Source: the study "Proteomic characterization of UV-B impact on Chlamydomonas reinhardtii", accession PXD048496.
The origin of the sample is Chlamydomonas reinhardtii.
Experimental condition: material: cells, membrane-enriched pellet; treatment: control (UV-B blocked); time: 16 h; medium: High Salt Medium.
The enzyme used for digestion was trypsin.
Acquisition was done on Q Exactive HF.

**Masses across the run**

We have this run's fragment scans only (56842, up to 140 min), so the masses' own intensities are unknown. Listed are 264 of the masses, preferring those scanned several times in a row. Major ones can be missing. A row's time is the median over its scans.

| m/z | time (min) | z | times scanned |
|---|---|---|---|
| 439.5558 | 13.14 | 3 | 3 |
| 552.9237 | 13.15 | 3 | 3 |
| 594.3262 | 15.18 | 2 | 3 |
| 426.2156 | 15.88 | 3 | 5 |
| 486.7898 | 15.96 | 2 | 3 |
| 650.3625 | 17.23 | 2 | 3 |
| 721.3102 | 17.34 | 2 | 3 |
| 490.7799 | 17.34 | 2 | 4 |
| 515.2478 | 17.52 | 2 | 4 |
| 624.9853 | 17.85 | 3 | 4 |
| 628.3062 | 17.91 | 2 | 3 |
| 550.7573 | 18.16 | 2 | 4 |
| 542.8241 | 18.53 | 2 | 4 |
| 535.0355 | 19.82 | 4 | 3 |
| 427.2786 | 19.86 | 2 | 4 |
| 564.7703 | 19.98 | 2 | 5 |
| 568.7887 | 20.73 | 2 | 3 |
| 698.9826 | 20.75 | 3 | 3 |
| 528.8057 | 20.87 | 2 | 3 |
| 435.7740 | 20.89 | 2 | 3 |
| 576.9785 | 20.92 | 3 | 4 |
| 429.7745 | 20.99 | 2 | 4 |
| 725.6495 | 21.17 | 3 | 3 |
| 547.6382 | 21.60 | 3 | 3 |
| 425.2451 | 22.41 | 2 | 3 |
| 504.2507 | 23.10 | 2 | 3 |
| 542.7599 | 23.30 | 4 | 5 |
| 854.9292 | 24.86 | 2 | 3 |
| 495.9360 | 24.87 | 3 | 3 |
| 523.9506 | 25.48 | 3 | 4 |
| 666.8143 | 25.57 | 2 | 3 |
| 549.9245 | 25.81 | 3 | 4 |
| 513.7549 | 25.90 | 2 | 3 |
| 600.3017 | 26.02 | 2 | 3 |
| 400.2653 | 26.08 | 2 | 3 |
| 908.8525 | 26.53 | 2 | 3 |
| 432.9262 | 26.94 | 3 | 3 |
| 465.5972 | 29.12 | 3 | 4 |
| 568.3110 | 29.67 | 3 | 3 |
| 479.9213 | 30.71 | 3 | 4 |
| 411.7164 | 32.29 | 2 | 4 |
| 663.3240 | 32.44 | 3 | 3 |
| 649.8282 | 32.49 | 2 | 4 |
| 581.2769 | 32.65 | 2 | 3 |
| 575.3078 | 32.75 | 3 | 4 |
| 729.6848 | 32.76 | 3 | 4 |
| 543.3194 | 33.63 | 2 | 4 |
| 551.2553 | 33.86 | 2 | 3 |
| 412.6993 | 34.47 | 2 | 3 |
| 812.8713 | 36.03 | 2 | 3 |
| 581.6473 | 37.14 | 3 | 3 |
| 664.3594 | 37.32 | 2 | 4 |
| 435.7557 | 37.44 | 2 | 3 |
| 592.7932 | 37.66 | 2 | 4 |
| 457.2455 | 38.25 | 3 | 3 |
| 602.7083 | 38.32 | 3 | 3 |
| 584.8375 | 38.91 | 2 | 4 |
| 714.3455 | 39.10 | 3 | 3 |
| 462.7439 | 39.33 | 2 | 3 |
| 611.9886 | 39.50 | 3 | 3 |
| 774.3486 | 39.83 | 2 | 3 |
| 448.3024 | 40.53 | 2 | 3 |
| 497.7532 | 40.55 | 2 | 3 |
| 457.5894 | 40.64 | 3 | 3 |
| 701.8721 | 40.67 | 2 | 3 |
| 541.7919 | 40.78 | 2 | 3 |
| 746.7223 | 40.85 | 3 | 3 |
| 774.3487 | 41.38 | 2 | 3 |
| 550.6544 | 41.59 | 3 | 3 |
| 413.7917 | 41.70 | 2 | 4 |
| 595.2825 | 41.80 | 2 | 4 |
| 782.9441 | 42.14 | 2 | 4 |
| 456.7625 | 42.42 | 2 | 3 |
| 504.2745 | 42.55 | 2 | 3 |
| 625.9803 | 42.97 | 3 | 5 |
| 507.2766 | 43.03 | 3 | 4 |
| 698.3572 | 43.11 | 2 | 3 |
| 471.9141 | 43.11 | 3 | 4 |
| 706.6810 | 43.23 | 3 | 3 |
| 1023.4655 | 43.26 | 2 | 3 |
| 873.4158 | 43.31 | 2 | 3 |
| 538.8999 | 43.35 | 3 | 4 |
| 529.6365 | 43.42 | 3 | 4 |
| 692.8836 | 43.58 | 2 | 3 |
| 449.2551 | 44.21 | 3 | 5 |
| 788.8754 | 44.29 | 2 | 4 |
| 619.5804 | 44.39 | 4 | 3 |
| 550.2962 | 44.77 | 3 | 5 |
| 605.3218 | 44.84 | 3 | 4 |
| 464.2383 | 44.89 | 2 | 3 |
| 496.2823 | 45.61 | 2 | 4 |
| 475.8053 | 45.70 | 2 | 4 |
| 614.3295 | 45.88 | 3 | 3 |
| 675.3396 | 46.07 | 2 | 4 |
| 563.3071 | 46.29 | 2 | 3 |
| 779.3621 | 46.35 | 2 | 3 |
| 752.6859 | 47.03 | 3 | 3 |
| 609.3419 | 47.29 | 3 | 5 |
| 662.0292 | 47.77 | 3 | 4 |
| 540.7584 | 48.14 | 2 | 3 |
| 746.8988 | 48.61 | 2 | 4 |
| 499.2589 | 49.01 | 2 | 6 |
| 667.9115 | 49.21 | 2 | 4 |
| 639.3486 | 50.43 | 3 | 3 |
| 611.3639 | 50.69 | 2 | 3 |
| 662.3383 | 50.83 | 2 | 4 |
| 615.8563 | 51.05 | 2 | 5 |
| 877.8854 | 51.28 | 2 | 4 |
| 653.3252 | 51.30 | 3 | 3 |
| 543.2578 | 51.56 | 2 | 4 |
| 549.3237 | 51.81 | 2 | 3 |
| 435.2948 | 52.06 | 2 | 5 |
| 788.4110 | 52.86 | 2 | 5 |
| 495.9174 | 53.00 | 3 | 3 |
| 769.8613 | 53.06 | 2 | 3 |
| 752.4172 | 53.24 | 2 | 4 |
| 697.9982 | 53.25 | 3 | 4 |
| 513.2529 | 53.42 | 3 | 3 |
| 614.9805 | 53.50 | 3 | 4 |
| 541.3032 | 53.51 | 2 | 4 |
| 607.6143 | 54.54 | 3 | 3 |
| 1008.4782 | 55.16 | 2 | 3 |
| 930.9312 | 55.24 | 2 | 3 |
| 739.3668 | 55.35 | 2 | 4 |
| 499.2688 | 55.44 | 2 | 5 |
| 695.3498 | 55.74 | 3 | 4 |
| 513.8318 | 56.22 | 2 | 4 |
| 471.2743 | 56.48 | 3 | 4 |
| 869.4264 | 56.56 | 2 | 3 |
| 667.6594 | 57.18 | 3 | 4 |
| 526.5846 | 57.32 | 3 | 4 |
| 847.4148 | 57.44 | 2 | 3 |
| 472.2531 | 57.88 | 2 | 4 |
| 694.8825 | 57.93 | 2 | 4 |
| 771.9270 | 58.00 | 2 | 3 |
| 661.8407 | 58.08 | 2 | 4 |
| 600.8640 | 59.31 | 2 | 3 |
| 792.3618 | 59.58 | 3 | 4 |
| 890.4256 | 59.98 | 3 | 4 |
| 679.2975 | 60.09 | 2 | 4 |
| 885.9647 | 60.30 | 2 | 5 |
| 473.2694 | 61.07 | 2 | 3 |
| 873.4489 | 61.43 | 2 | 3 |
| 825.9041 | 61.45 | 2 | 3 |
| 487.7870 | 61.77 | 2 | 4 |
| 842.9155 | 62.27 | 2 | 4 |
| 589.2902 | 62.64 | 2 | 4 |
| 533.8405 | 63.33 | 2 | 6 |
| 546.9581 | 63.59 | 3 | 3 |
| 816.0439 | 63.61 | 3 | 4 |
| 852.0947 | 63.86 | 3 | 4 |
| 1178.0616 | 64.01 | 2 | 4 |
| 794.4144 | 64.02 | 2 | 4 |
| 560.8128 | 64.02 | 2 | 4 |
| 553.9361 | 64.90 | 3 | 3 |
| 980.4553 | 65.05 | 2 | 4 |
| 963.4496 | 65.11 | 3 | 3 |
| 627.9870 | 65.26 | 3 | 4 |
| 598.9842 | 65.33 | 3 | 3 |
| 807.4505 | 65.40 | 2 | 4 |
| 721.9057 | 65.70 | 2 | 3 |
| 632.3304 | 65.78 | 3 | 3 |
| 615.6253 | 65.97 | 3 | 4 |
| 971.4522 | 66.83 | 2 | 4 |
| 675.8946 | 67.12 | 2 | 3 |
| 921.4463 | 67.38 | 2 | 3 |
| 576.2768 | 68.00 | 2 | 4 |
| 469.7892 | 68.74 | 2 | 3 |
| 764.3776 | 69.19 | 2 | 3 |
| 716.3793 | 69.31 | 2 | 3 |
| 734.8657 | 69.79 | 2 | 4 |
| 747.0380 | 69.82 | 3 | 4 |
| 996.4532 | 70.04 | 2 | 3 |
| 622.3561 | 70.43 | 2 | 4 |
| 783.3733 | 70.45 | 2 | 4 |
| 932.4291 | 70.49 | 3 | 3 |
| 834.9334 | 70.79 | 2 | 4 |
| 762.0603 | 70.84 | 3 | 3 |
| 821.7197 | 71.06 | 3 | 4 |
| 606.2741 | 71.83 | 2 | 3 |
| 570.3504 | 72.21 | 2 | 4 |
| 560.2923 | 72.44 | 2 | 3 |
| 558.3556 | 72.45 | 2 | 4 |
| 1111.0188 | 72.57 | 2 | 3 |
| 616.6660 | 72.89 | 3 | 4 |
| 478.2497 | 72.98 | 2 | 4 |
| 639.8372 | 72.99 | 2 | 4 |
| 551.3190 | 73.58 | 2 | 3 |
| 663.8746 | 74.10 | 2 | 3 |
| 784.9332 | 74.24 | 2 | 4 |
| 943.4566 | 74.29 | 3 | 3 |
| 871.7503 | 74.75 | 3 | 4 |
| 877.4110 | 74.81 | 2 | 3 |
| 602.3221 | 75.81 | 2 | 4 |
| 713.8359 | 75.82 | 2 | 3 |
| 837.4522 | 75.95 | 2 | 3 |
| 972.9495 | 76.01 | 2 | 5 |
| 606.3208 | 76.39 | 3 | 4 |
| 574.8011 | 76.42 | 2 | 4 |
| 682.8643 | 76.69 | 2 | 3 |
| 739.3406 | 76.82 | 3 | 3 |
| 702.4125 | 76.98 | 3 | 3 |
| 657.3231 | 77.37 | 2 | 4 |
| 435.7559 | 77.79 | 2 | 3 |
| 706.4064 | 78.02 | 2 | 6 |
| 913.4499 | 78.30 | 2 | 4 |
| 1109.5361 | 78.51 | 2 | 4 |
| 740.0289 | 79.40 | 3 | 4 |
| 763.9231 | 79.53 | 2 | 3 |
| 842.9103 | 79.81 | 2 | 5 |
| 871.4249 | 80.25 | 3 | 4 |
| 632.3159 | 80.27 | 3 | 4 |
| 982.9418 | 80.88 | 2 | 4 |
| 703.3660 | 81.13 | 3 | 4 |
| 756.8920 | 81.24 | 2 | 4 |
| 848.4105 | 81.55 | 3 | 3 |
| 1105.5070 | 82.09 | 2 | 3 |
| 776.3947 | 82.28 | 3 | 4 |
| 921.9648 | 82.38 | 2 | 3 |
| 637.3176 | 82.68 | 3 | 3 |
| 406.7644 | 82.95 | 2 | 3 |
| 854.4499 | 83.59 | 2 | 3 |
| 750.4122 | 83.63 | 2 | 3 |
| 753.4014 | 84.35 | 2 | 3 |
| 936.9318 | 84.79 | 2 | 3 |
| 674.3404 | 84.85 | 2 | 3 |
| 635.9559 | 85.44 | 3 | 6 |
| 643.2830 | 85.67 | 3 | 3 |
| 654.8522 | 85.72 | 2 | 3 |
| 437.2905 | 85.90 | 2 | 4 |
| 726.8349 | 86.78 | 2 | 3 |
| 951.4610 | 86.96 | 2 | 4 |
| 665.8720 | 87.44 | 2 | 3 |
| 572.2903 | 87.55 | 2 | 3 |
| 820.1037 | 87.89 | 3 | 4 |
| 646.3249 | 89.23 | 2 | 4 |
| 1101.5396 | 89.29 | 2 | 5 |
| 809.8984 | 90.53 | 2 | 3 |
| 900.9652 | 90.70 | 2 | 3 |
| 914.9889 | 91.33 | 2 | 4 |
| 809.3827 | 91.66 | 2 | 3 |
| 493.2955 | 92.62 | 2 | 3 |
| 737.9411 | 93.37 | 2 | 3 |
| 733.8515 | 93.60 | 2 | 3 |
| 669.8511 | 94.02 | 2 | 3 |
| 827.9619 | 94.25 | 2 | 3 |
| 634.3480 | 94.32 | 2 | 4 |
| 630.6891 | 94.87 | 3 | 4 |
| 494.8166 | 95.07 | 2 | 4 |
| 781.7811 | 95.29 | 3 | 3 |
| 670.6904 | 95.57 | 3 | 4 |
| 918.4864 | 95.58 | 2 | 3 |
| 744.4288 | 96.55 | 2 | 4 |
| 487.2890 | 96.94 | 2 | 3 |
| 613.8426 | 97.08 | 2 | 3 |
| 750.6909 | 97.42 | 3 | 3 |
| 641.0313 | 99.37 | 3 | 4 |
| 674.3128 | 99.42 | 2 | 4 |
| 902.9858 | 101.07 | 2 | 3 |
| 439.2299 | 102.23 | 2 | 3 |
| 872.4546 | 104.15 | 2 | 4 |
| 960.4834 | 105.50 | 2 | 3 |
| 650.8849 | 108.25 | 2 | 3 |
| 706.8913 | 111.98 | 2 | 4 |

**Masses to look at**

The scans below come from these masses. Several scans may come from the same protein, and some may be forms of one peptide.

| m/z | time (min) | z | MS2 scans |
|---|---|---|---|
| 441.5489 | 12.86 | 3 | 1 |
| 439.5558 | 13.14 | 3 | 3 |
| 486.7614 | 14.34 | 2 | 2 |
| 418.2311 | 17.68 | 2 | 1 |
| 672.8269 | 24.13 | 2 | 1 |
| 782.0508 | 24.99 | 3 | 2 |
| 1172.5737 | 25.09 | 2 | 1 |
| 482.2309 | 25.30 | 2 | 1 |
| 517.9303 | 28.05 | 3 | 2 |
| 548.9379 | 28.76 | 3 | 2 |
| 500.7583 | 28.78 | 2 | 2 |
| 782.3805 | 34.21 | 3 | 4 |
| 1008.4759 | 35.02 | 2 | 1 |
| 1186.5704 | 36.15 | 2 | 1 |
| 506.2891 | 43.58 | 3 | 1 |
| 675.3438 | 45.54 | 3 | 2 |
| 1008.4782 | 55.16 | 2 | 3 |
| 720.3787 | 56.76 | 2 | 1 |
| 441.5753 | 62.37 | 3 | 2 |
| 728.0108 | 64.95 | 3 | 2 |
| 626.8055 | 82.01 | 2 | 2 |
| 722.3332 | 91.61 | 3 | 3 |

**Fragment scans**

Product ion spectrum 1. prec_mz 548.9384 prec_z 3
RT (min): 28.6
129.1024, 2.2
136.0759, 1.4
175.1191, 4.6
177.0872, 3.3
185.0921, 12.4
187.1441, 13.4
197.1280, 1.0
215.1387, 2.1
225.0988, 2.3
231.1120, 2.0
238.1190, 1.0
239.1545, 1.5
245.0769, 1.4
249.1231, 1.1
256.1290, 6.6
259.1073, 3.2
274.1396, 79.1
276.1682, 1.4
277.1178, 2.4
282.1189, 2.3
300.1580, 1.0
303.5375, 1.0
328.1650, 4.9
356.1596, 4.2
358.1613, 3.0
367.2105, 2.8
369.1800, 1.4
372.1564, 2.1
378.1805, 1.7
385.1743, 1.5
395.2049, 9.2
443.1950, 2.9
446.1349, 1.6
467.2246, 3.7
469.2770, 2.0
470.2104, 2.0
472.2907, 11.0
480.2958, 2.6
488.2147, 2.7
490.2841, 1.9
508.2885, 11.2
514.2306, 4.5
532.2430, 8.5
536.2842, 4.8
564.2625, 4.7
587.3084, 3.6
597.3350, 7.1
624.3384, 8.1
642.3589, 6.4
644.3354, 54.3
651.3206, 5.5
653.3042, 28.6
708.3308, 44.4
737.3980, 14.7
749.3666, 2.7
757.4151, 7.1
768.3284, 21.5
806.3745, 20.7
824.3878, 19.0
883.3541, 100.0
Interpreted peaks:
  175.1191 y1+ +R
  276.1682 y2+ +T
  536.2842 y4+ +M[Oxidation]L
  651.3206 y5+ +D
  708.3308 y6+ +G
  225.0988 b2+ +SH
  282.1189 b3+ +G
  395.2049 b4+ +L
  508.2885 b5+ +I
  369.1800 b7++ +ND
  824.3878 b8+ +S
  472.2907 y4-CH4SO+
  644.3354 y6-CH4SO+
  490.2841 b5-H2O+
  806.3745 b8-H2O+
  367.2105 a4+
  480.2958 a5+
Possible sequences:
* SHGLINDSIGDM[Oxidation]LTR | secure, 99%
From: Small ribosomal subunit protein uS8c (rps8, P59775)

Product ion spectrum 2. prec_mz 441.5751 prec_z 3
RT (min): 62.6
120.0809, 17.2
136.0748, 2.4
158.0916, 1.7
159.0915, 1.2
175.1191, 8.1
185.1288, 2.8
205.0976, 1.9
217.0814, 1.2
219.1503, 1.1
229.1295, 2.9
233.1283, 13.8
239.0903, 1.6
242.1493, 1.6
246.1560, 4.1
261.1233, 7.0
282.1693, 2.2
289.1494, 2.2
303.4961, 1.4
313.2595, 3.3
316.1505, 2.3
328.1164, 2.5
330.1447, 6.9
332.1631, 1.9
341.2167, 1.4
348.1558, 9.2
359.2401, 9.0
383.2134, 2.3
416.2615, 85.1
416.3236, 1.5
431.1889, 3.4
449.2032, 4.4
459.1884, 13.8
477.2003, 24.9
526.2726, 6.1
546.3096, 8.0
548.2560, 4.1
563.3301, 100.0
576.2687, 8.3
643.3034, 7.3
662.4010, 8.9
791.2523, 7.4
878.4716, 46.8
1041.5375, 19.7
Interpreted peaks:
  175.1191 y1+ +R
  246.1560 y2+ +A
  359.2401 y3+ +L
  416.2615 y4+ +G
  563.3301 y5+ +F
  282.1693 y5++
  662.4010 y6+ +V
  878.4716 y8+ +SE
  1041.5375 y9+ +Y
  185.1288 b2+ +LA
  158.0916 y1-NH3+
  229.1295 y2-NH3+
  643.3034 b6-H2O+
  205.0976 int. FG
  217.0814 int. SE
  233.1283 int. PY-CO
  242.1493 int. GLA
  261.1233 int. PY
  316.1505 int. SEV
  330.1447 int. PYS-H2O
  332.1631 int. APY
  348.1558 int. PYS
  477.2003 int. PYSE
  576.2687 int. PYSEV
  120.0809 Imm-F
  136.0748 Imm-Y
Possible sequences:
* LAPYSEVFGLAR | secure, 99%
From: Chlorophyll a-b binding protein CP29 (Lhcb4, Q93WD2)

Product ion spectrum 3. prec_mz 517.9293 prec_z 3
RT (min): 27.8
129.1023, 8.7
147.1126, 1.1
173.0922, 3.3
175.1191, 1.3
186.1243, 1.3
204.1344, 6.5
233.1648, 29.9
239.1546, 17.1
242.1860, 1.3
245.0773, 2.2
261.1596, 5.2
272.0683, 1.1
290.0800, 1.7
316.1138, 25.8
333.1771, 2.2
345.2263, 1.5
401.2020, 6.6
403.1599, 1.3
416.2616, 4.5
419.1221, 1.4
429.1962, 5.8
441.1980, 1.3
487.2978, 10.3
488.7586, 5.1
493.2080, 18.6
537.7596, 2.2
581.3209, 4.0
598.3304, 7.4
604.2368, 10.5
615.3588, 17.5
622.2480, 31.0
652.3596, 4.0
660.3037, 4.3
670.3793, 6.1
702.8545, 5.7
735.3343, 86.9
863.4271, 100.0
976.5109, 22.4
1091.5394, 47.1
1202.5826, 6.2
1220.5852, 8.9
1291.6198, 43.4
Interpreted peaks:
  147.1126 y1+ +K
  204.1344 y2+ +G
  333.1771 y3+ +E
  493.2080 y4+ +C[Carbamidomethyl]
  622.2480 y5+ +E
  735.3343 y6+ +I
  863.4271 y7+ +K
  976.5109 y8+ +I
  488.7586 y8++
  1091.5394 y9+ +D
  1220.5852 y10+ +E
  1291.6198 y11+ +A
  702.8545 y12++ +I
  261.1596 b2+ +FI
  129.1023 y1-H2O+
  186.1243 y2-H2O+
  604.2368 y5-H2O+
  537.7596 y9-NH3++
  1202.5826 b10-NH3+
  233.1648 a2+
  242.1860 int. IK
  245.0773 int. ED
  272.0683 int. EC[Carbamidomethyl]-H2O
  290.0800 int. EC[Carbamidomethyl]
  316.1138 int. AED
  419.1221 int. EC[Carbamidomethyl]E
  429.1962 int. IAED
Possible sequences:
* FIAEDIKIEC[Carbamidomethyl]EGK | secure, 99%
From: Photosystem I reaction center subunit N, chloroplastic (psaN, Q9AXJ2)
Apparently also in the isolation window: GTTKPFSTLQAAVAR (3+), giving y1+ 175.1191, y3+ 345.2263, y4+ 416.2616, y5+ 487.2978, y6+ 615.3588

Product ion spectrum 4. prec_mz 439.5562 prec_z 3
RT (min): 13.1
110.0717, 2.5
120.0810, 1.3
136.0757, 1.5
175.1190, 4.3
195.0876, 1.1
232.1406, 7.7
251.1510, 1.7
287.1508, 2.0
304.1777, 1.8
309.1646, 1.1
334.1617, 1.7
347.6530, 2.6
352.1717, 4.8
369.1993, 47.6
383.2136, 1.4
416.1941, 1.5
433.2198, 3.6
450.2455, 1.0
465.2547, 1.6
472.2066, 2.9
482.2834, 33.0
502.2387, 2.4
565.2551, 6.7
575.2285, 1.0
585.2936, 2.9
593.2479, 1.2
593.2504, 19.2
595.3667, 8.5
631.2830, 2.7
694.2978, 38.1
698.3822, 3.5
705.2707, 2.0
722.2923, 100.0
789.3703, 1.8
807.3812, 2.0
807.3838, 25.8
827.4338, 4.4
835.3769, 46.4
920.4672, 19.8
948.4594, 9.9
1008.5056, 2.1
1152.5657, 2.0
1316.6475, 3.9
Interpreted peaks:
  175.1190 y1+ +R
  232.1406 y2+ +G
  369.1993 y3+ +H
  482.2834 y4+ +I
  595.3667 y5+ +L
  585.2936 y9++
  304.1777 b2+ +FR
  433.2198 b3+ +E
  593.2504 b4+ +C[Carbamidomethyl]
  722.2923 b5+ +E
  835.3769 b6+ +L
  948.4594 b7+ +I
  352.1717 y3-NH3+
  465.2547 y4-NH3+
  1152.5657 y9-NH3+
  287.1508 b2-NH3+
  416.1941 b3-NH3+
  705.2707 b5-NH3+
  565.2551 a4+
  694.2978 a5+
  807.3812 a6+
  920.4672 a7+
  1316.6475 parent+
  195.0876 int. HG
  251.1510 int. IH
  575.2285 int. REC[Carbamidomethyl]E
  110.0717 Imm-H
  120.0810 Imm-F
Possible sequences:
* FREC[Carbamidomethyl]ELIHGR | secure, 99%
From: Chlorophyll a-b binding protein CP29 (Lhcb4, Q93WD2)

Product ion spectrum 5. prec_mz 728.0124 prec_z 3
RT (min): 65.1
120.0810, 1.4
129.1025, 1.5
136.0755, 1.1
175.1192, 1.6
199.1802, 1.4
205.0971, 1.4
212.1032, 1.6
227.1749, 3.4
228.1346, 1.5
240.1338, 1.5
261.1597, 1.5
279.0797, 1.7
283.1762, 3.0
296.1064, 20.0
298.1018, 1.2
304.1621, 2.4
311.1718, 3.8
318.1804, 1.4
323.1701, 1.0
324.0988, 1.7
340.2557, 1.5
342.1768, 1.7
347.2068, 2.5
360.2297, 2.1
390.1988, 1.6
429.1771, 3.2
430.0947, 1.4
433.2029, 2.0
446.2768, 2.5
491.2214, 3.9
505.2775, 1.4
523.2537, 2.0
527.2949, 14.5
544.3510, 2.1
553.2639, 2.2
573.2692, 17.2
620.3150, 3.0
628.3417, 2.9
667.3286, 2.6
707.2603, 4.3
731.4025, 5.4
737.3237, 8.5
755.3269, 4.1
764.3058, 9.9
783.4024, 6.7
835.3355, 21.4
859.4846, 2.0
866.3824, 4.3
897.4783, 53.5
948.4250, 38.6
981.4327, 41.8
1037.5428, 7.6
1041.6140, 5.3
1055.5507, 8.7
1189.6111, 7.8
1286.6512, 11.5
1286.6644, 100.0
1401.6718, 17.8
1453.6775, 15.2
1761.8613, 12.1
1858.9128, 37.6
Interpreted peaks:
  175.1192 y1+ +R
  304.1621 y2+ +E
  433.2029 y3+ +E
  764.3058 y6+ +SED
  835.3355 y7+ +A
  948.4250 y8+ +L
  1189.6111 y10+ +LK
  1286.6644 y11+ +P
  1401.6718 y12+ +D
  1761.8613 y16+
  1858.9128 y17+ +P
  324.0988 b2+ +C[Carbamidomethyl]Y
  296.1064 a2+
  212.1032 int. PGG
  311.1718 int. PGGV
  573.2692 int. PGGVFD
  120.0810 Imm-F
  136.0755 Imm-Y
Possible sequences:
* C[Carbamidomethyl]YPGGVFDPLKLASEDEER | secure, 99%
From: Chlorophyll a-b binding protein CP29 (Lhcb4, Q93WD2)

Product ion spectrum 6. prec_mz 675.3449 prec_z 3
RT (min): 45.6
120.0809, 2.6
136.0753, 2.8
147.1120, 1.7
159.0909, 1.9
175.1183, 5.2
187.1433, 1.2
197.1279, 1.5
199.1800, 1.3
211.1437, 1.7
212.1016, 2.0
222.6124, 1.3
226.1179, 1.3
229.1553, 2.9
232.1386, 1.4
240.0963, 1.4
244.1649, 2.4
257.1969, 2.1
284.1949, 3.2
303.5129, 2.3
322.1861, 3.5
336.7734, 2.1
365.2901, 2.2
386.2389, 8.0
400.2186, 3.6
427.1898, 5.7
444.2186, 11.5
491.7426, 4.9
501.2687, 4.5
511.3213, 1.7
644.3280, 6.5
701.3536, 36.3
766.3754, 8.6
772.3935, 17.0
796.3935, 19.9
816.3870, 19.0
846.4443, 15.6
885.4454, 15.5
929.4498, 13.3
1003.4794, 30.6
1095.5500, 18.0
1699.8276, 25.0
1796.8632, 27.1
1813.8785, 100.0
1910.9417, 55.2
Interpreted peaks:
  175.1183 y1+ +R
  444.2186 y4+ +PGD
  222.6124 y4++
  644.3280 y6+ +SL
  701.3536 y7+ +G
  816.3870 y8+ +D
  1699.8276 y15+
  1813.8785 y16+ +N
  1910.9417 y17+ +P
  211.1437 b2+ +LP
  1095.5500 b9+
  427.1898 y4-NH3+
  1796.8632 y16-NH3+
  212.1016 int. PN
  159.0909 Imm-W
Possible sequences:
* LPNTTRPEWLDGSLPGDR | secure, 99%
From: Chlorophyll a-b binding protein CP29 (Lhcb4, Q93WD2)

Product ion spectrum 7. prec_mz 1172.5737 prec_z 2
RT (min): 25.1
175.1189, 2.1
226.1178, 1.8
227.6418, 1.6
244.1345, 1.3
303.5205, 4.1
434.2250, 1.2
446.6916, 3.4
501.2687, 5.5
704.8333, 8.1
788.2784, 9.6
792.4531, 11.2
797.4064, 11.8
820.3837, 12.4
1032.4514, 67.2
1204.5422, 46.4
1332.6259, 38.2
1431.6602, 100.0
Interpreted peaks:
  175.1189 y1+ +R
  820.3837 y7+
  1032.4514 y9+ +PD
  1204.5422 y11+ +AT
  1332.6259 y12+ +Q
  1431.6602 y13+ +V
Possible sequences:
* NNKGSVEAIVQATPDEVSSENR | probable, 90%
From: Chlorophyll a-b binding protein CP29 (Lhcb4, Q93WD2)

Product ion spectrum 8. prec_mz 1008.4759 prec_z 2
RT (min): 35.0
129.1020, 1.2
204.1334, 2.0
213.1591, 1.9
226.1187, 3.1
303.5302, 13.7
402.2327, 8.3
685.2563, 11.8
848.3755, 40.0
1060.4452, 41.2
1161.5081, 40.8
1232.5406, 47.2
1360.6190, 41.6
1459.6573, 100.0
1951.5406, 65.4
Interpreted peaks:
  848.3755 y7+
  1060.4452 y9+ +PD
  1161.5081 y10+ +T
  1232.5406 y11+ +A
  1360.6190 y12+ +Q
  1459.6573 y13+ +V
  226.1187 b3-H2O+
  213.1591 int. IV
Possible sequences:
* GSVEAIVQATPDEVSS[Formyl]ENR | outside chance, 20%
* GSVEAIVQATPDEVS[Formyl]SENR | outside chance, 20%
From: Chlorophyll a-b binding protein CP29 (Lhcb4, Q93WD2), if the peptide is right

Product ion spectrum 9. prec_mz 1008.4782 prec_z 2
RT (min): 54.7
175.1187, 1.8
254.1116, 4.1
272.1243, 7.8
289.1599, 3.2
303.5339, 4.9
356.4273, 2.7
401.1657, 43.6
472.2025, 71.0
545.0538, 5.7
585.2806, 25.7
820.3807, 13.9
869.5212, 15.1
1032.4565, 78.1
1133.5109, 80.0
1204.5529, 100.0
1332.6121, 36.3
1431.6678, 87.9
Against scan 7, the neutral mass is about 328.19 Da lighter. Shared peaks include that scan's y1+, y7+, y9+, y11+, y12+ and y13+.
Interpreted peaks:
  175.1187 y1+ +R
  289.1599 y2+ +N
  820.3807 y7+
  1032.4565 y9+ +PD
  1133.5109 y10+ +T
  1204.5529 y11+ +A
  1332.6121 y12+ +Q
  1431.6678 y13+ +V
  272.1243 b3+ +[Formyl]-GSV
  401.1657 b4+ +E
  472.2025 b5+ +A
  585.2806 b6+ +I
  254.1116 b3-H2O+
Possible sequences:
* [Formyl]-GSVEAIVQATPDEVSSENR | favoured, 80%
From: Chlorophyll a-b binding protein CP29 (Lhcb4, Q93WD2), if the peptide is right

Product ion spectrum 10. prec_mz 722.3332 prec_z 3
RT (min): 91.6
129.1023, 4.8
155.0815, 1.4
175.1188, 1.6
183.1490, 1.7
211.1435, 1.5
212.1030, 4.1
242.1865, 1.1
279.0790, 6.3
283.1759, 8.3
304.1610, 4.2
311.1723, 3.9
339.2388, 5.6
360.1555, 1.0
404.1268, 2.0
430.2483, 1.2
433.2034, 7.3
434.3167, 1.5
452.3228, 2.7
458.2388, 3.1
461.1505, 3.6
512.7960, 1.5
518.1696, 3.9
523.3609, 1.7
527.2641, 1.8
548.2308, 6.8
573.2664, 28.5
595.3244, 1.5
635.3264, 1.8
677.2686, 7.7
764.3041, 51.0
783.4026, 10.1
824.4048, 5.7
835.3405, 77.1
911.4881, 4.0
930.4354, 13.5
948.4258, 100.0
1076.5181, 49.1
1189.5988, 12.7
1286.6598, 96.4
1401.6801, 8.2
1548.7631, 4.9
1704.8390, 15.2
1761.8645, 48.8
Against scan 5, the neutral mass is about 17.04 Da lighter. The peaks in common include scan 5's y1+, y2+, y3+, y7+, y8+, y10+, y11+ and y16+.
Interpreted peaks:
  175.1188 y1+ +R
  304.1610 y2+ +E
  433.2034 y3+ +E
  548.2308 y4+ +D
  677.2686 y5+ +E
  835.3405 y7+ +AS
  948.4258 y8+ +L
  1076.5181 y9+ +K
  1189.5988 y10+ +L
  1286.6598 y11+ +P
  1548.7631 y13+ +FD
  1704.8390 y15+ +GV
  1761.8645 y16+ +G
  404.1268 b3+ +C[Pyro-carbamidomethyl]YP
  461.1505 b4+ +G
  518.1696 b5+ +G
  764.3041 b7+ +VF
  1401.6801 b13+
  279.0790 a2+
  155.0815 int. PG
  183.1490 int. PL-CO
  211.1435 int. PL
  212.1030 int. PGG
  242.1865 int. LK
  311.1723 int. PGGV
  339.2388 int. PLK
  360.1555 int. FDP
  452.3228 int. PLKL
  458.2388 int. PGGVF
  523.3609 int. PLKLA
  573.2664 int. PGGVFD
Possible sequences:
* C[Pyro-carbamidomethyl]YPGGVFDPLKLASEDEER | favoured, 70%
From: Chlorophyll a-b binding protein CP29 (Lhcb4, Q93WD2), if the peptide is right

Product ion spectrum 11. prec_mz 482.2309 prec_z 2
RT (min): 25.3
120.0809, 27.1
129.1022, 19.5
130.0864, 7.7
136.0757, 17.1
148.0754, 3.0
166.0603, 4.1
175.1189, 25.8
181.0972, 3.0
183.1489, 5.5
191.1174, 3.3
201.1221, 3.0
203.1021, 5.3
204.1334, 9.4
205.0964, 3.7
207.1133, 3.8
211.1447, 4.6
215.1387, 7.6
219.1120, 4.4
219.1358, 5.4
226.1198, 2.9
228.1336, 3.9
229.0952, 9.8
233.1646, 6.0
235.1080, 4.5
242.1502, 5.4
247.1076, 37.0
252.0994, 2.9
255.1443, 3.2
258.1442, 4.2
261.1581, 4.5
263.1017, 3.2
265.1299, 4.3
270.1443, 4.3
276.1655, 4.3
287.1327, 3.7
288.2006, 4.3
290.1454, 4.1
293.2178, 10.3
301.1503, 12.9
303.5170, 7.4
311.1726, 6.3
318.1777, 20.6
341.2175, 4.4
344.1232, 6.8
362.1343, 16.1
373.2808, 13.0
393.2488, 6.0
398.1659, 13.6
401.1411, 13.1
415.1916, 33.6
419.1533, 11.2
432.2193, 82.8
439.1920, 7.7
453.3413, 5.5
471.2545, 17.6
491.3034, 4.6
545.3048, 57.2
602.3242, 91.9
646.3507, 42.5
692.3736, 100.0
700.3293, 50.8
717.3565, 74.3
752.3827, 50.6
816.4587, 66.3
Interpreted peaks:
  204.1334 y2+ +GK
  318.1777 y3+ +N
  432.2193 y4+ +N
  545.3048 y5+ +L
  602.3242 y6+ +G
  717.3565 y7+ +D
  247.1076 b2+ +[Formyl]-FA
  362.1343 b3+ +D
  419.1533 b4+ +G
  129.1022 y1-H2O+
  130.0864 y1-NH3+
  301.1503 y3-NH3+
  415.1916 y4-NH3+
  700.3293 y7-NH3+
  229.0952 b2-H2O+
  344.1232 b3-H2O+
  401.1411 b4-H2O+
  148.0754 a1+
  219.1120 a2+
  228.1336 int. LN
  120.0809 Imm-F
Possible sequences:
* [Formyl]-FADGLNNGK | favoured, 80%
From: Chlorophyll a-b binding protein CP29 (Lhcb4, Q93WD2), if the peptide is right

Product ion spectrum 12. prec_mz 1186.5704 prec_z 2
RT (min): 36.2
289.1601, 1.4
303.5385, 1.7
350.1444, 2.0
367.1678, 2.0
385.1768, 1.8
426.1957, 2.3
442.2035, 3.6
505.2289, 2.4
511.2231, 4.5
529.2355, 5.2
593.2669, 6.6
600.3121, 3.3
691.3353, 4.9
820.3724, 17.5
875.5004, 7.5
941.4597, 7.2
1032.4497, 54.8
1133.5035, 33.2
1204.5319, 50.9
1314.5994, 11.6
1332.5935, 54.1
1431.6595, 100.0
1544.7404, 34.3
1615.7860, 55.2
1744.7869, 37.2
Compared with scan 7, the neutral mass is about 27.99 Da heavier. Recurring here: that scan's y7+, y9+, y11+ and y13+.
Interpreted peaks:
  289.1601 y2+ +NR
  505.2289 y4+ +SE
  691.3353 y6+ +VS
  820.3724 y7+ +E
  1032.4497 y9+ +PD
  1133.5035 y10+ +T
  1204.5319 y11+ +A
  1332.5935 y12+ +Q
  1431.6595 y13+ +V
  1544.7404 y14+ +I
  1615.7860 y15+ +A
  385.1768 b3+ +[Formyl]-NNK
  442.2035 b4+ +G
  529.2355 b5+ +S
  941.4597 b9+
  1314.5994 y12-H2O+
  367.1678 b3-H2O+
  511.2231 b5-H2O+
Possible sequences:
* [Formyl]-NNKGSVEAIVQATPDEVSSENR | probable, 85%
From: Chlorophyll a-b binding protein CP29 (Lhcb4, Q93WD2)

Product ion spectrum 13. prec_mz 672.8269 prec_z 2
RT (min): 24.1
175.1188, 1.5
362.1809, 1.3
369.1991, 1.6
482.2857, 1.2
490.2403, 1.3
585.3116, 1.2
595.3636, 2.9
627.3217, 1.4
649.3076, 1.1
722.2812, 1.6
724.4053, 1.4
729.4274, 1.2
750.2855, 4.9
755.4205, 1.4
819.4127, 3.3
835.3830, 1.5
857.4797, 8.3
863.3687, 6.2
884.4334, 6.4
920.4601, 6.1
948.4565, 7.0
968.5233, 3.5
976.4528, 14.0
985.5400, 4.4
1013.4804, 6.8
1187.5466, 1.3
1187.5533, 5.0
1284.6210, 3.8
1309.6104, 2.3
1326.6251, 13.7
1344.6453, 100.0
Compared with scan 4, the neutral mass is about 27.99 Da heavier. The peaks in common include scan 4's y1+, y3+, y4+ and y5+. Moved by the same mass: that scan's b5+ to 750.2855, b6+ to 863.3687, b7+ to 976.4528.
Interpreted peaks:
  175.1188 y1+ +R
  369.1991 y3+ +HG
  482.2857 y4+ +I
  595.3636 y5+ +L
  724.4053 y6+ +E
  884.4334 y7+ +C[Carbamidomethyl]
  1013.4804 y8+ +E
  750.2855 b5+
  863.3687 b6+ +L
  976.4528 b7+ +I
  948.4565 a7+
  1344.6453 parent+
Possible sequences:
* [Formyl]-FREC[Carbamidomethyl]ELIHGR | probable, 85%
From: Chlorophyll a-b binding protein CP29 (Lhcb4, Q93WD2)

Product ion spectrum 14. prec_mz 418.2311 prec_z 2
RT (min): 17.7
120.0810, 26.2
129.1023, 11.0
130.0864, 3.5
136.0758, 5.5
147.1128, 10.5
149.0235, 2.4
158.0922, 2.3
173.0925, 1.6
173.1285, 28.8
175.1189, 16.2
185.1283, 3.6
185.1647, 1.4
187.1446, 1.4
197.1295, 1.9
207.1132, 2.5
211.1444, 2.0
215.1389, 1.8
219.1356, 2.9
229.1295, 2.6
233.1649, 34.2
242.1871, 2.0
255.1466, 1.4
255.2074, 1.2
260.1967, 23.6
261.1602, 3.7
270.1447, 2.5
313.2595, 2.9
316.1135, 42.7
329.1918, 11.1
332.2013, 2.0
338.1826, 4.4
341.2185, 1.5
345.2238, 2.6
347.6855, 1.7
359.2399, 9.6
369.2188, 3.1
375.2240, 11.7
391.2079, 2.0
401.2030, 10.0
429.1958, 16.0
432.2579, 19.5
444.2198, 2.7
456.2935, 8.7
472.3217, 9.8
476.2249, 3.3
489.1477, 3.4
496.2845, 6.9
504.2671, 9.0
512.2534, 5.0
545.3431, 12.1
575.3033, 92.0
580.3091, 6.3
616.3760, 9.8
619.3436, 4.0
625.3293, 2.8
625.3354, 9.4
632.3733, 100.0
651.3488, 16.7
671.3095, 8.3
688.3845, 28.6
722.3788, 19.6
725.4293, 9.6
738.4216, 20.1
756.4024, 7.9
Against scan 3, the neutral mass is about 716.32 Da lighter. Shared peaks include that scan's b2+ and y1+. Shifted by that mass: that scan's y8+ to 260.1967 (y2+ here), y9+ to 375.2240 (y3+ here), y10+ to 504.2671 (y4+ here), y11+ to 575.3033 (y5+ here).
Interpreted peaks:
  147.1128 y1+ +K
  260.1967 y2+ +I
  375.2240 y3+ +D
  504.2671 y4+ +E
  575.3033 y5+ +A
  688.3845 y6+ +I
  261.1602 b2+ +FI
  129.1023 y1-H2O+
  130.0864 y1-NH3+
  242.1871 y2-H2O+
  233.1649 a2+
  316.1135 int. AED
  429.1958 int. IAED
  120.0810 Imm-F
Possible sequences:
* FIAEDIK | secure, 99%
From: Photosystem I reaction center subunit N, chloroplastic (psaN, Q9AXJ2)
Apparently also in the isolation window: SISISVAR (2+), giving y1+ 175.1189, y3+ 345.2238, y4+ 432.2579, y5+ 545.3431, y6+ 632.3733

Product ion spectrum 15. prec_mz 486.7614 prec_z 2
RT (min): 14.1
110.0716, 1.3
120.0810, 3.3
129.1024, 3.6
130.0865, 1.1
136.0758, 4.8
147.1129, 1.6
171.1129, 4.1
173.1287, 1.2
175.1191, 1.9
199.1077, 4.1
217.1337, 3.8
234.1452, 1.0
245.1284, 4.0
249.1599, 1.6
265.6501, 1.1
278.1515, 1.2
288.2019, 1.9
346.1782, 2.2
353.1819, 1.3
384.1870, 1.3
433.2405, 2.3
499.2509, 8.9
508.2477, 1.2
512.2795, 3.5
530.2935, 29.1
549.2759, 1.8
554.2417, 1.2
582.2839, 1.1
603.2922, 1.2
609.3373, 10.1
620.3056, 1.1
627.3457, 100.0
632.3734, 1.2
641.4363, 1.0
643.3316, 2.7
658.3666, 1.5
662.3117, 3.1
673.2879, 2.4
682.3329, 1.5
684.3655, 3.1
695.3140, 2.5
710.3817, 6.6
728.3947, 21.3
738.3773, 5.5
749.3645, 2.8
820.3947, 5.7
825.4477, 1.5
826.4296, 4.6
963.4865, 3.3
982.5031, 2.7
Interpreted peaks:
  147.1129 y1+ +K
  433.2405 y4+ +GTQ
  530.2935 y5+ +P
  265.6501 y5++
  627.3457 y6+ +P
  728.3947 y7+ +T
  825.4477 y8+ +P
  245.1284 b2+ +FP
  346.1782 b3+ +T
  129.1024 y1-H2O+
  130.0865 y1-NH3+
  512.2795 y5-H2O+
  609.3373 y6-H2O+
  710.3817 y7-H2O+
  217.1337 a2+
  171.1129 int. PT-CO
  199.1077 int. PT
  353.1819 int. TPPG
  384.1870 int. PGTQ
  120.0810 Imm-F
Possible sequences:
* FPTPPGTQK | secure, 99%
From: Chlorophyll a-b binding protein CP29 (Lhcb4, Q93WD2)

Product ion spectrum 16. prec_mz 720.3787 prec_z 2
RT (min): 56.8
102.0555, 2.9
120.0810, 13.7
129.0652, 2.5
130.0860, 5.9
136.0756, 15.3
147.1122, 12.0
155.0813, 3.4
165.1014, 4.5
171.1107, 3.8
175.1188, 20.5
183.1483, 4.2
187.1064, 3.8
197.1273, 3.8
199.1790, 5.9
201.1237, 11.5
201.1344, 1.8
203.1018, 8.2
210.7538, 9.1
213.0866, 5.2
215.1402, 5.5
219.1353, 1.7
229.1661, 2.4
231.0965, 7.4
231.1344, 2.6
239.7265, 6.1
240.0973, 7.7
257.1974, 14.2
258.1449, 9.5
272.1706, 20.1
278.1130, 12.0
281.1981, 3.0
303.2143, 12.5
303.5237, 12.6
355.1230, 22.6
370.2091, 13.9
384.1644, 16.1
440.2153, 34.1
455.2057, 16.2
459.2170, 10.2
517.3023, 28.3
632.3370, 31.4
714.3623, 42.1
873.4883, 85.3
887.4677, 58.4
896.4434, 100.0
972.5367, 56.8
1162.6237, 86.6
Interpreted peaks:
  175.1188 y1+ +R
  517.3023 y5+
  632.3370 y6+ +D
  873.4883 y9+ +AAV
  972.5367 y10+ +V
  240.0973 b2+ +[Gln->pyro-Glu]-QQ
  355.1230 b3+ +D
Possible sequences:
* [Gln->pyro-Glu]-QQDIVAAVDVTAAR | secure, 99%
From: BING4 C-terminal domain-containing protein (CHLRE_12g502800v5, A8IJG8)

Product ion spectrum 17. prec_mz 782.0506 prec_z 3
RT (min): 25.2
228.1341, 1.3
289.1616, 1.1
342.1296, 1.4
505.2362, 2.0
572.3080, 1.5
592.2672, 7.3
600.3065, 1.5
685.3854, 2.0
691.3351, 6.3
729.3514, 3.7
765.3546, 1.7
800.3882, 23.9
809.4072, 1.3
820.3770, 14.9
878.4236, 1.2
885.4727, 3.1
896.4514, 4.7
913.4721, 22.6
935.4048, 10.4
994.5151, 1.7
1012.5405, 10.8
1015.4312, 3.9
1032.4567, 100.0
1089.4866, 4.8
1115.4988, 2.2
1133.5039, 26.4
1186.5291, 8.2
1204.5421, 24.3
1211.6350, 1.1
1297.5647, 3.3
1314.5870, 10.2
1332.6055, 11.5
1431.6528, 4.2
The same neutral mass as scan 7, in a different charge state and at about the same time. Recurring here: scan 7's y7+, y9+, y11+ and y12+.
Interpreted peaks:
  289.1616 y2+ +NR
  505.2362 y4+ +SE
  592.2672 y5+ +S
  691.3351 y6+ +V
  820.3770 y7+ +E
  935.4048 y8+ +D
  1032.4567 y9+ +P
  1133.5039 y10+ +T
  1204.5421 y11+ +A
  1332.6055 y12+ +Q
  600.3065 b6+
  729.3514 b7+ +E
  800.3882 b8+ +A
  913.4721 b9+ +I
  1012.5405 b10+ +V
  1211.6350 b12+ +QA
  1015.4312 y9-NH3+
  1115.4988 y10-H2O+
  1186.5291 y11-H2O+
  1314.5870 y12-H2O+
  896.4514 b9-NH3+
  885.4727 a9+
  228.1341 int. VQ
  342.1296 int. PDE
Possible sequences:
* NNKGSVEAIVQATPDEVSSENR | secure, 99%
From: Chlorophyll a-b binding protein CP29 (Lhcb4, Q93WD2)

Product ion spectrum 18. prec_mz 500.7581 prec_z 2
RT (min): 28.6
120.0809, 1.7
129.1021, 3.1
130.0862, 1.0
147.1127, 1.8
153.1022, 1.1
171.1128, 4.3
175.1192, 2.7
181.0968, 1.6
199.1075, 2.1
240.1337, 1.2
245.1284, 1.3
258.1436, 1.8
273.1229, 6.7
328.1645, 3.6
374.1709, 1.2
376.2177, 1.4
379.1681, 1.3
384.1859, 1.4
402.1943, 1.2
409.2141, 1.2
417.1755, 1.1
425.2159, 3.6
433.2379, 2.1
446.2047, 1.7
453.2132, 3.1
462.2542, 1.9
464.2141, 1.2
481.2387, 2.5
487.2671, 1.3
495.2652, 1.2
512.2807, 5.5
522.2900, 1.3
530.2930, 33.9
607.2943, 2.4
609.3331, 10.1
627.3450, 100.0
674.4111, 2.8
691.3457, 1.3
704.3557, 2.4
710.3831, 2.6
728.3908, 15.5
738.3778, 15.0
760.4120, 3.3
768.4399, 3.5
Relative to scan 15, the neutral mass is about 27.99 Da heavier. The peaks in common include that scan's y1+, y4+, y5+, y6+ and y7+. Moved by the same mass: that scan's b2+ to 273.1229, b3+ to 374.1709.
Interpreted peaks:
  147.1127 y1+ +K
  376.2177 y3+ +TQ
  433.2379 y4+ +G
  530.2930 y5+ +P
  627.3450 y6+ +P
  728.3908 y7+ +T
  273.1229 b2+ +[Formyl]-FP
  374.1709 b3+ +T
  129.1021 y1-H2O+
  130.0862 y1-NH3+
  258.1436 y2-NH3+
  512.2807 y5-H2O+
  609.3331 y6-H2O+
  710.3831 y7-H2O+
  453.2132 b4-H2O+
  245.1284 a2+
  171.1128 int. PT-CO
  181.0968 int. PT-H2O
  199.1075 int. PT
  384.1859 int. PGTQ
  481.2387 int. PPGTQ
  120.0809 Imm-F
Possible sequences:
* [Formyl]-FPTPPGTQK | probable, 85%
From: Chlorophyll a-b binding protein CP29 (Lhcb4, Q93WD2)

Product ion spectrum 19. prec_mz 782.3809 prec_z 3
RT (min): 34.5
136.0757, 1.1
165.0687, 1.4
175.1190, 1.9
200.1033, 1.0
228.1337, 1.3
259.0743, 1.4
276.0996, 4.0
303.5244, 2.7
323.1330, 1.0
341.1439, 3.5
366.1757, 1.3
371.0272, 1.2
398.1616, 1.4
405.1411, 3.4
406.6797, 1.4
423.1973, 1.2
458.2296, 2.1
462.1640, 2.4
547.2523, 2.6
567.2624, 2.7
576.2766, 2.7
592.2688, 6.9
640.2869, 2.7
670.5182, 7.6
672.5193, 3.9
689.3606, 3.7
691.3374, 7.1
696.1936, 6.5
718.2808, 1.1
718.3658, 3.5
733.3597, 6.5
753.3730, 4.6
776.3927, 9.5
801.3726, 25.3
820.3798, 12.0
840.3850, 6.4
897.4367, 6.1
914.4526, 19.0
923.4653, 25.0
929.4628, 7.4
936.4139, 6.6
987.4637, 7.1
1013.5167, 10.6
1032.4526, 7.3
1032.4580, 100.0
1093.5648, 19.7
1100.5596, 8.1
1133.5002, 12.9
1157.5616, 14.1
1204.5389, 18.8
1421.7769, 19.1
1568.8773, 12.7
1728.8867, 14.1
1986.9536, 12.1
Against scan 7, this peptide measures about 0.99 Da heavier. The peaks in common include scan 7's y1+, y7+, y9+ and y11+.
Interpreted peaks:
  175.1190 y1+ +R
  592.2688 y5+
  691.3374 y6+ +V
  820.3798 y7+ +E
  1032.4580 y9+ +PD
  1133.5002 y10+ +T
  567.2624 y10++
  1204.5389 y11+ +A
  801.3726 b8+
  914.4526 b9+ +I
  1013.5167 b10+ +V
  341.1439 b3-NH3+
  398.1616 b4-NH3+
  897.4367 b9-NH3+
  200.1033 int. QA
  228.1337 int. VQ
Possible sequences:
* NN[Deamidated]KGSVEAIVQATPDEVSSENR | favoured, 70%
* N[Deamidated]NKGSVEAIVQATPDEVSSENR | outside chance, 15%
From: Chlorophyll a-b binding protein CP29 (Lhcb4, Q93WD2)

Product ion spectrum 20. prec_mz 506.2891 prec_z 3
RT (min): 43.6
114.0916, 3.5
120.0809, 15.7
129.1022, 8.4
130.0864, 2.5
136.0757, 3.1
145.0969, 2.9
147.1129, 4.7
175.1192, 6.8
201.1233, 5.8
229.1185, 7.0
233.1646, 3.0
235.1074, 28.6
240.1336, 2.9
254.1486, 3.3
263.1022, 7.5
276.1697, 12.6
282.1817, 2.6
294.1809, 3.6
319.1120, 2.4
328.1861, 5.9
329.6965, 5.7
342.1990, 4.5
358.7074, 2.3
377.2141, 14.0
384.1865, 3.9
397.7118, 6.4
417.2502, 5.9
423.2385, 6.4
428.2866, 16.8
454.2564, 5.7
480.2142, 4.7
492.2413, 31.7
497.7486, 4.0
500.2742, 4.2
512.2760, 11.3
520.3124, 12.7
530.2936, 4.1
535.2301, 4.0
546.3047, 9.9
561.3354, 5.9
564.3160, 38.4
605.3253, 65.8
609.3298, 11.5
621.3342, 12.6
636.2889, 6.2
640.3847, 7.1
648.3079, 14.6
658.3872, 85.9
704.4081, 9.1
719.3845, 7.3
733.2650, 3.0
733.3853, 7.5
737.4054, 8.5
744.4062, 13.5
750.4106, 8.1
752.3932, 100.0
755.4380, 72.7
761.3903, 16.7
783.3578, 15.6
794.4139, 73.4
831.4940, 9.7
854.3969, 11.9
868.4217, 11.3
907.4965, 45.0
Interpreted peaks:
  147.1129 y1+ +K
  561.3354 y5+
  658.3872 y6+ +P
  329.6965 y6++
  755.4380 y7+ +P
  417.2502 b3+ +[Acetyl]-VFK
  564.3160 b4+ +F
  129.1022 y1-H2O+
  130.0864 y1-NH3+
  640.3847 y6-H2O+
  546.3047 b4-H2O+
  744.4062 b6-H2O+
  114.0916 a1+
  384.1865 int. PGTQ
  423.2385 int. FKF
  120.0809 Imm-F
Possible sequences:
* [Acetyl]-VFKFPTPPGTQKK | secure, 99%
From: Chlorophyll a-b binding protein CP29 (Lhcb4, Q93WD2)

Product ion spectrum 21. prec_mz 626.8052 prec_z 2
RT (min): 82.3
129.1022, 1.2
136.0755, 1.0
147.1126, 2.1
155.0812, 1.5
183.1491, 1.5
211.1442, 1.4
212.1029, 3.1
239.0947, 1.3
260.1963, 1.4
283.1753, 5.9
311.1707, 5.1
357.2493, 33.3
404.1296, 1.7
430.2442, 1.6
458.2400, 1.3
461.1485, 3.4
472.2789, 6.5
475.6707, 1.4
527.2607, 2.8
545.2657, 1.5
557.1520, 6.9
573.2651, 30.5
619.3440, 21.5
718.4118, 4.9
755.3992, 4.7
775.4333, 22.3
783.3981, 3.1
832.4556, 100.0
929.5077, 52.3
Against scan 5, this peptide measures about 929.42 Da lighter. Moved by the same mass: that scan's y10+ to 260.1963 (y2+ here), y11+ to 357.2493 (y3+ here), y16+ to 832.4556 (y8+ here), y17+ to 929.5077 (y9+ here).
Interpreted peaks:
  147.1126 y1+ +K
  260.1963 y2+ +L
  357.2493 y3+ +P
  472.2789 y4+ +D
  619.3440 y5+ +F
  718.4118 y6+ +V
  775.4333 y7+ +G
  832.4556 y8+ +G
  929.5077 y9+ +P
  129.1022 y1-H2O+
  155.0812 int. PG
  183.1491 int. PL-CO
  211.1442 int. PL
  212.1029 int. PGG
  311.1707 int. PGGV
  458.2400 int. PGGVF
  573.2651 int. PGGVFD
  136.0755 Imm-Y
Possible sequences:
* C[Carbamidomethyl]YPGGVFDPLK | secure, 99%
From: Chlorophyll a-b binding protein CP29 (Lhcb4, Q93WD2)

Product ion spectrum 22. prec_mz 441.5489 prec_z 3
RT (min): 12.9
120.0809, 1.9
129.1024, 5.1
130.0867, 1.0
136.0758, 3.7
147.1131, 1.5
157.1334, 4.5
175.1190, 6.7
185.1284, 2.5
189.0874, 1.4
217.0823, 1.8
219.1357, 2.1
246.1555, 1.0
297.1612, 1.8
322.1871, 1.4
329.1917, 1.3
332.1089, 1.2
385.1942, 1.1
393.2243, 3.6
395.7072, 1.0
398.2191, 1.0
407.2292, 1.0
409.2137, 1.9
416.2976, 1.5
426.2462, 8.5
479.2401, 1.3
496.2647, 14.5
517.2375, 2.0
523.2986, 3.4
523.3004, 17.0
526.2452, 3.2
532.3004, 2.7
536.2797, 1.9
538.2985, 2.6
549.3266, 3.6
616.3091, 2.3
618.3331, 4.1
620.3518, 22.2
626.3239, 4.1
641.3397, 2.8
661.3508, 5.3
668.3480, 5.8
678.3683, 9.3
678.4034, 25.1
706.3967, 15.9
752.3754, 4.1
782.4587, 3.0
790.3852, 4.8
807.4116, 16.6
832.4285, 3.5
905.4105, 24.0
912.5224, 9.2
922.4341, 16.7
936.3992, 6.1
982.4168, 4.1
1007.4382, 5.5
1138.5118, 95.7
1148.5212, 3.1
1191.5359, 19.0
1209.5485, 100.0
Interpreted peaks:
  175.1190 y1+ +R
  322.1871 y2+ +F
  393.2243 y3+ +A
  549.3266 y4+ +R
  678.3683 y5+ +E
  807.4116 y6+ +E
  922.4341 y7+ +D
  526.2452 y8++ +E
  1138.5118 y9+ +S
  1209.5485 y10+ +A
  185.1284 b2+ +LA
  1148.5212 b10+
  532.3004 y4-NH3+
  790.3852 y6-NH3+
  905.4105 y7-NH3+
  517.2375 y8-H2O++
  1191.5359 y10-H2O+
  157.1334 a2+
  189.0874 int. SE-CO
  217.0823 int. SE
  332.1089 int. SED
  120.0809 Imm-F
Possible sequences:
* LASEDEERAFR | secure, 99%
From: Chlorophyll a-b binding protein CP29 (Lhcb4, Q93WD2)

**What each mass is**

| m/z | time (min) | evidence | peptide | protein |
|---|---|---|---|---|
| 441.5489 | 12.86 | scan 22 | LASEDEERAFR | Lhcb4 |
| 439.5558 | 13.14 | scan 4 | FREC[Carbamidomethyl]ELIHGR | Lhcb4 |
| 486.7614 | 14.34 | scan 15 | FPTPPGTQK | Lhcb4 |
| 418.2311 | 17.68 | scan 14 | FIAEDIK | psaN |
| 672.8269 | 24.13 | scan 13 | [Formyl]-FREC[Carbamidomethyl]ELIHGR | Lhcb4 |
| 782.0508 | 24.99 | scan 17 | NNKGSVEAIVQATPDEVSSENR | Lhcb4 |
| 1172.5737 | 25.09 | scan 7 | NNKGSVEAIVQATPDEVSSENR | Lhcb4 |
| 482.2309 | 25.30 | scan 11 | [Formyl]-FADGLNNGK (uncertain) | Lhcb4, if the peptide is right |
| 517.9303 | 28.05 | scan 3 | FIAEDIKIEC[Carbamidomethyl]EGK | psaN |
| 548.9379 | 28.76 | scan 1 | SHGLINDSIGDM[Oxidation]LTR | rps8 |
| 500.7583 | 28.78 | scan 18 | [Formyl]-FPTPPGTQK | Lhcb4 |
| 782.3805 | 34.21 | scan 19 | NN[Deamidated]KGSVEAIVQATPDEVSSENR (site uncertain) | Lhcb4 |
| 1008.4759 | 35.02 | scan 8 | GSVEAIVQATPDEVSS[Formyl]ENR (only a guess) | Lhcb4, if the peptide is right |
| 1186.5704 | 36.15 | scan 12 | [Formyl]-NNKGSVEAIVQATPDEVSSENR | Lhcb4 |
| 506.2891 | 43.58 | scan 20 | [Acetyl]-VFKFPTPPGTQKK | Lhcb4 |
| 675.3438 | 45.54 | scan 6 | LPNTTRPEWLDGSLPGDR | Lhcb4 |
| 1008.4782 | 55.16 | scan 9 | [Formyl]-GSVEAIVQATPDEVSSENR (uncertain) | Lhcb4, if the peptide is right |
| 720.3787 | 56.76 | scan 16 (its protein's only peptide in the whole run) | [Gln->pyro-Glu]-QQDIVAAVDVTAAR | BING4 C-terminal domain-containing protein (A8IJG8) (rests on one peptide) |
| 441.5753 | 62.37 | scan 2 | LAPYSEVFGLAR | Lhcb4 |
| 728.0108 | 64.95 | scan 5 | C[Carbamidomethyl]YPGGVFDPLKLASEDEER | Lhcb4 |
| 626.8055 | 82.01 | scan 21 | C[Carbamidomethyl]YPGGVFDPLK | Lhcb4 |
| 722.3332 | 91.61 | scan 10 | C[Pyro-carbamidomethyl]YPGGVFDPLKLASEDEER (uncertain) | Lhcb4, if the peptide is right |

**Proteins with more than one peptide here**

- Scans 2, 4, 5, 6, 7, 12, 13, 15, 17, 18, 19, 20, 21 and 22: 9 peptides of Chlorophyll a-b binding protein CP29 (Lhcb4, Q93WD2). These scans cover residues 2-14, 54-71, 99-142 and 212-233 of its 280 residues. Scans 8, 9, 10 and 11 may belong here too.
- Scans 3 and 14: 2 peptides of Photosystem I reaction center subunit N, chloroplastic (psaN, Q9AXJ2). These scans cover residues 113-125 of its 139 residues.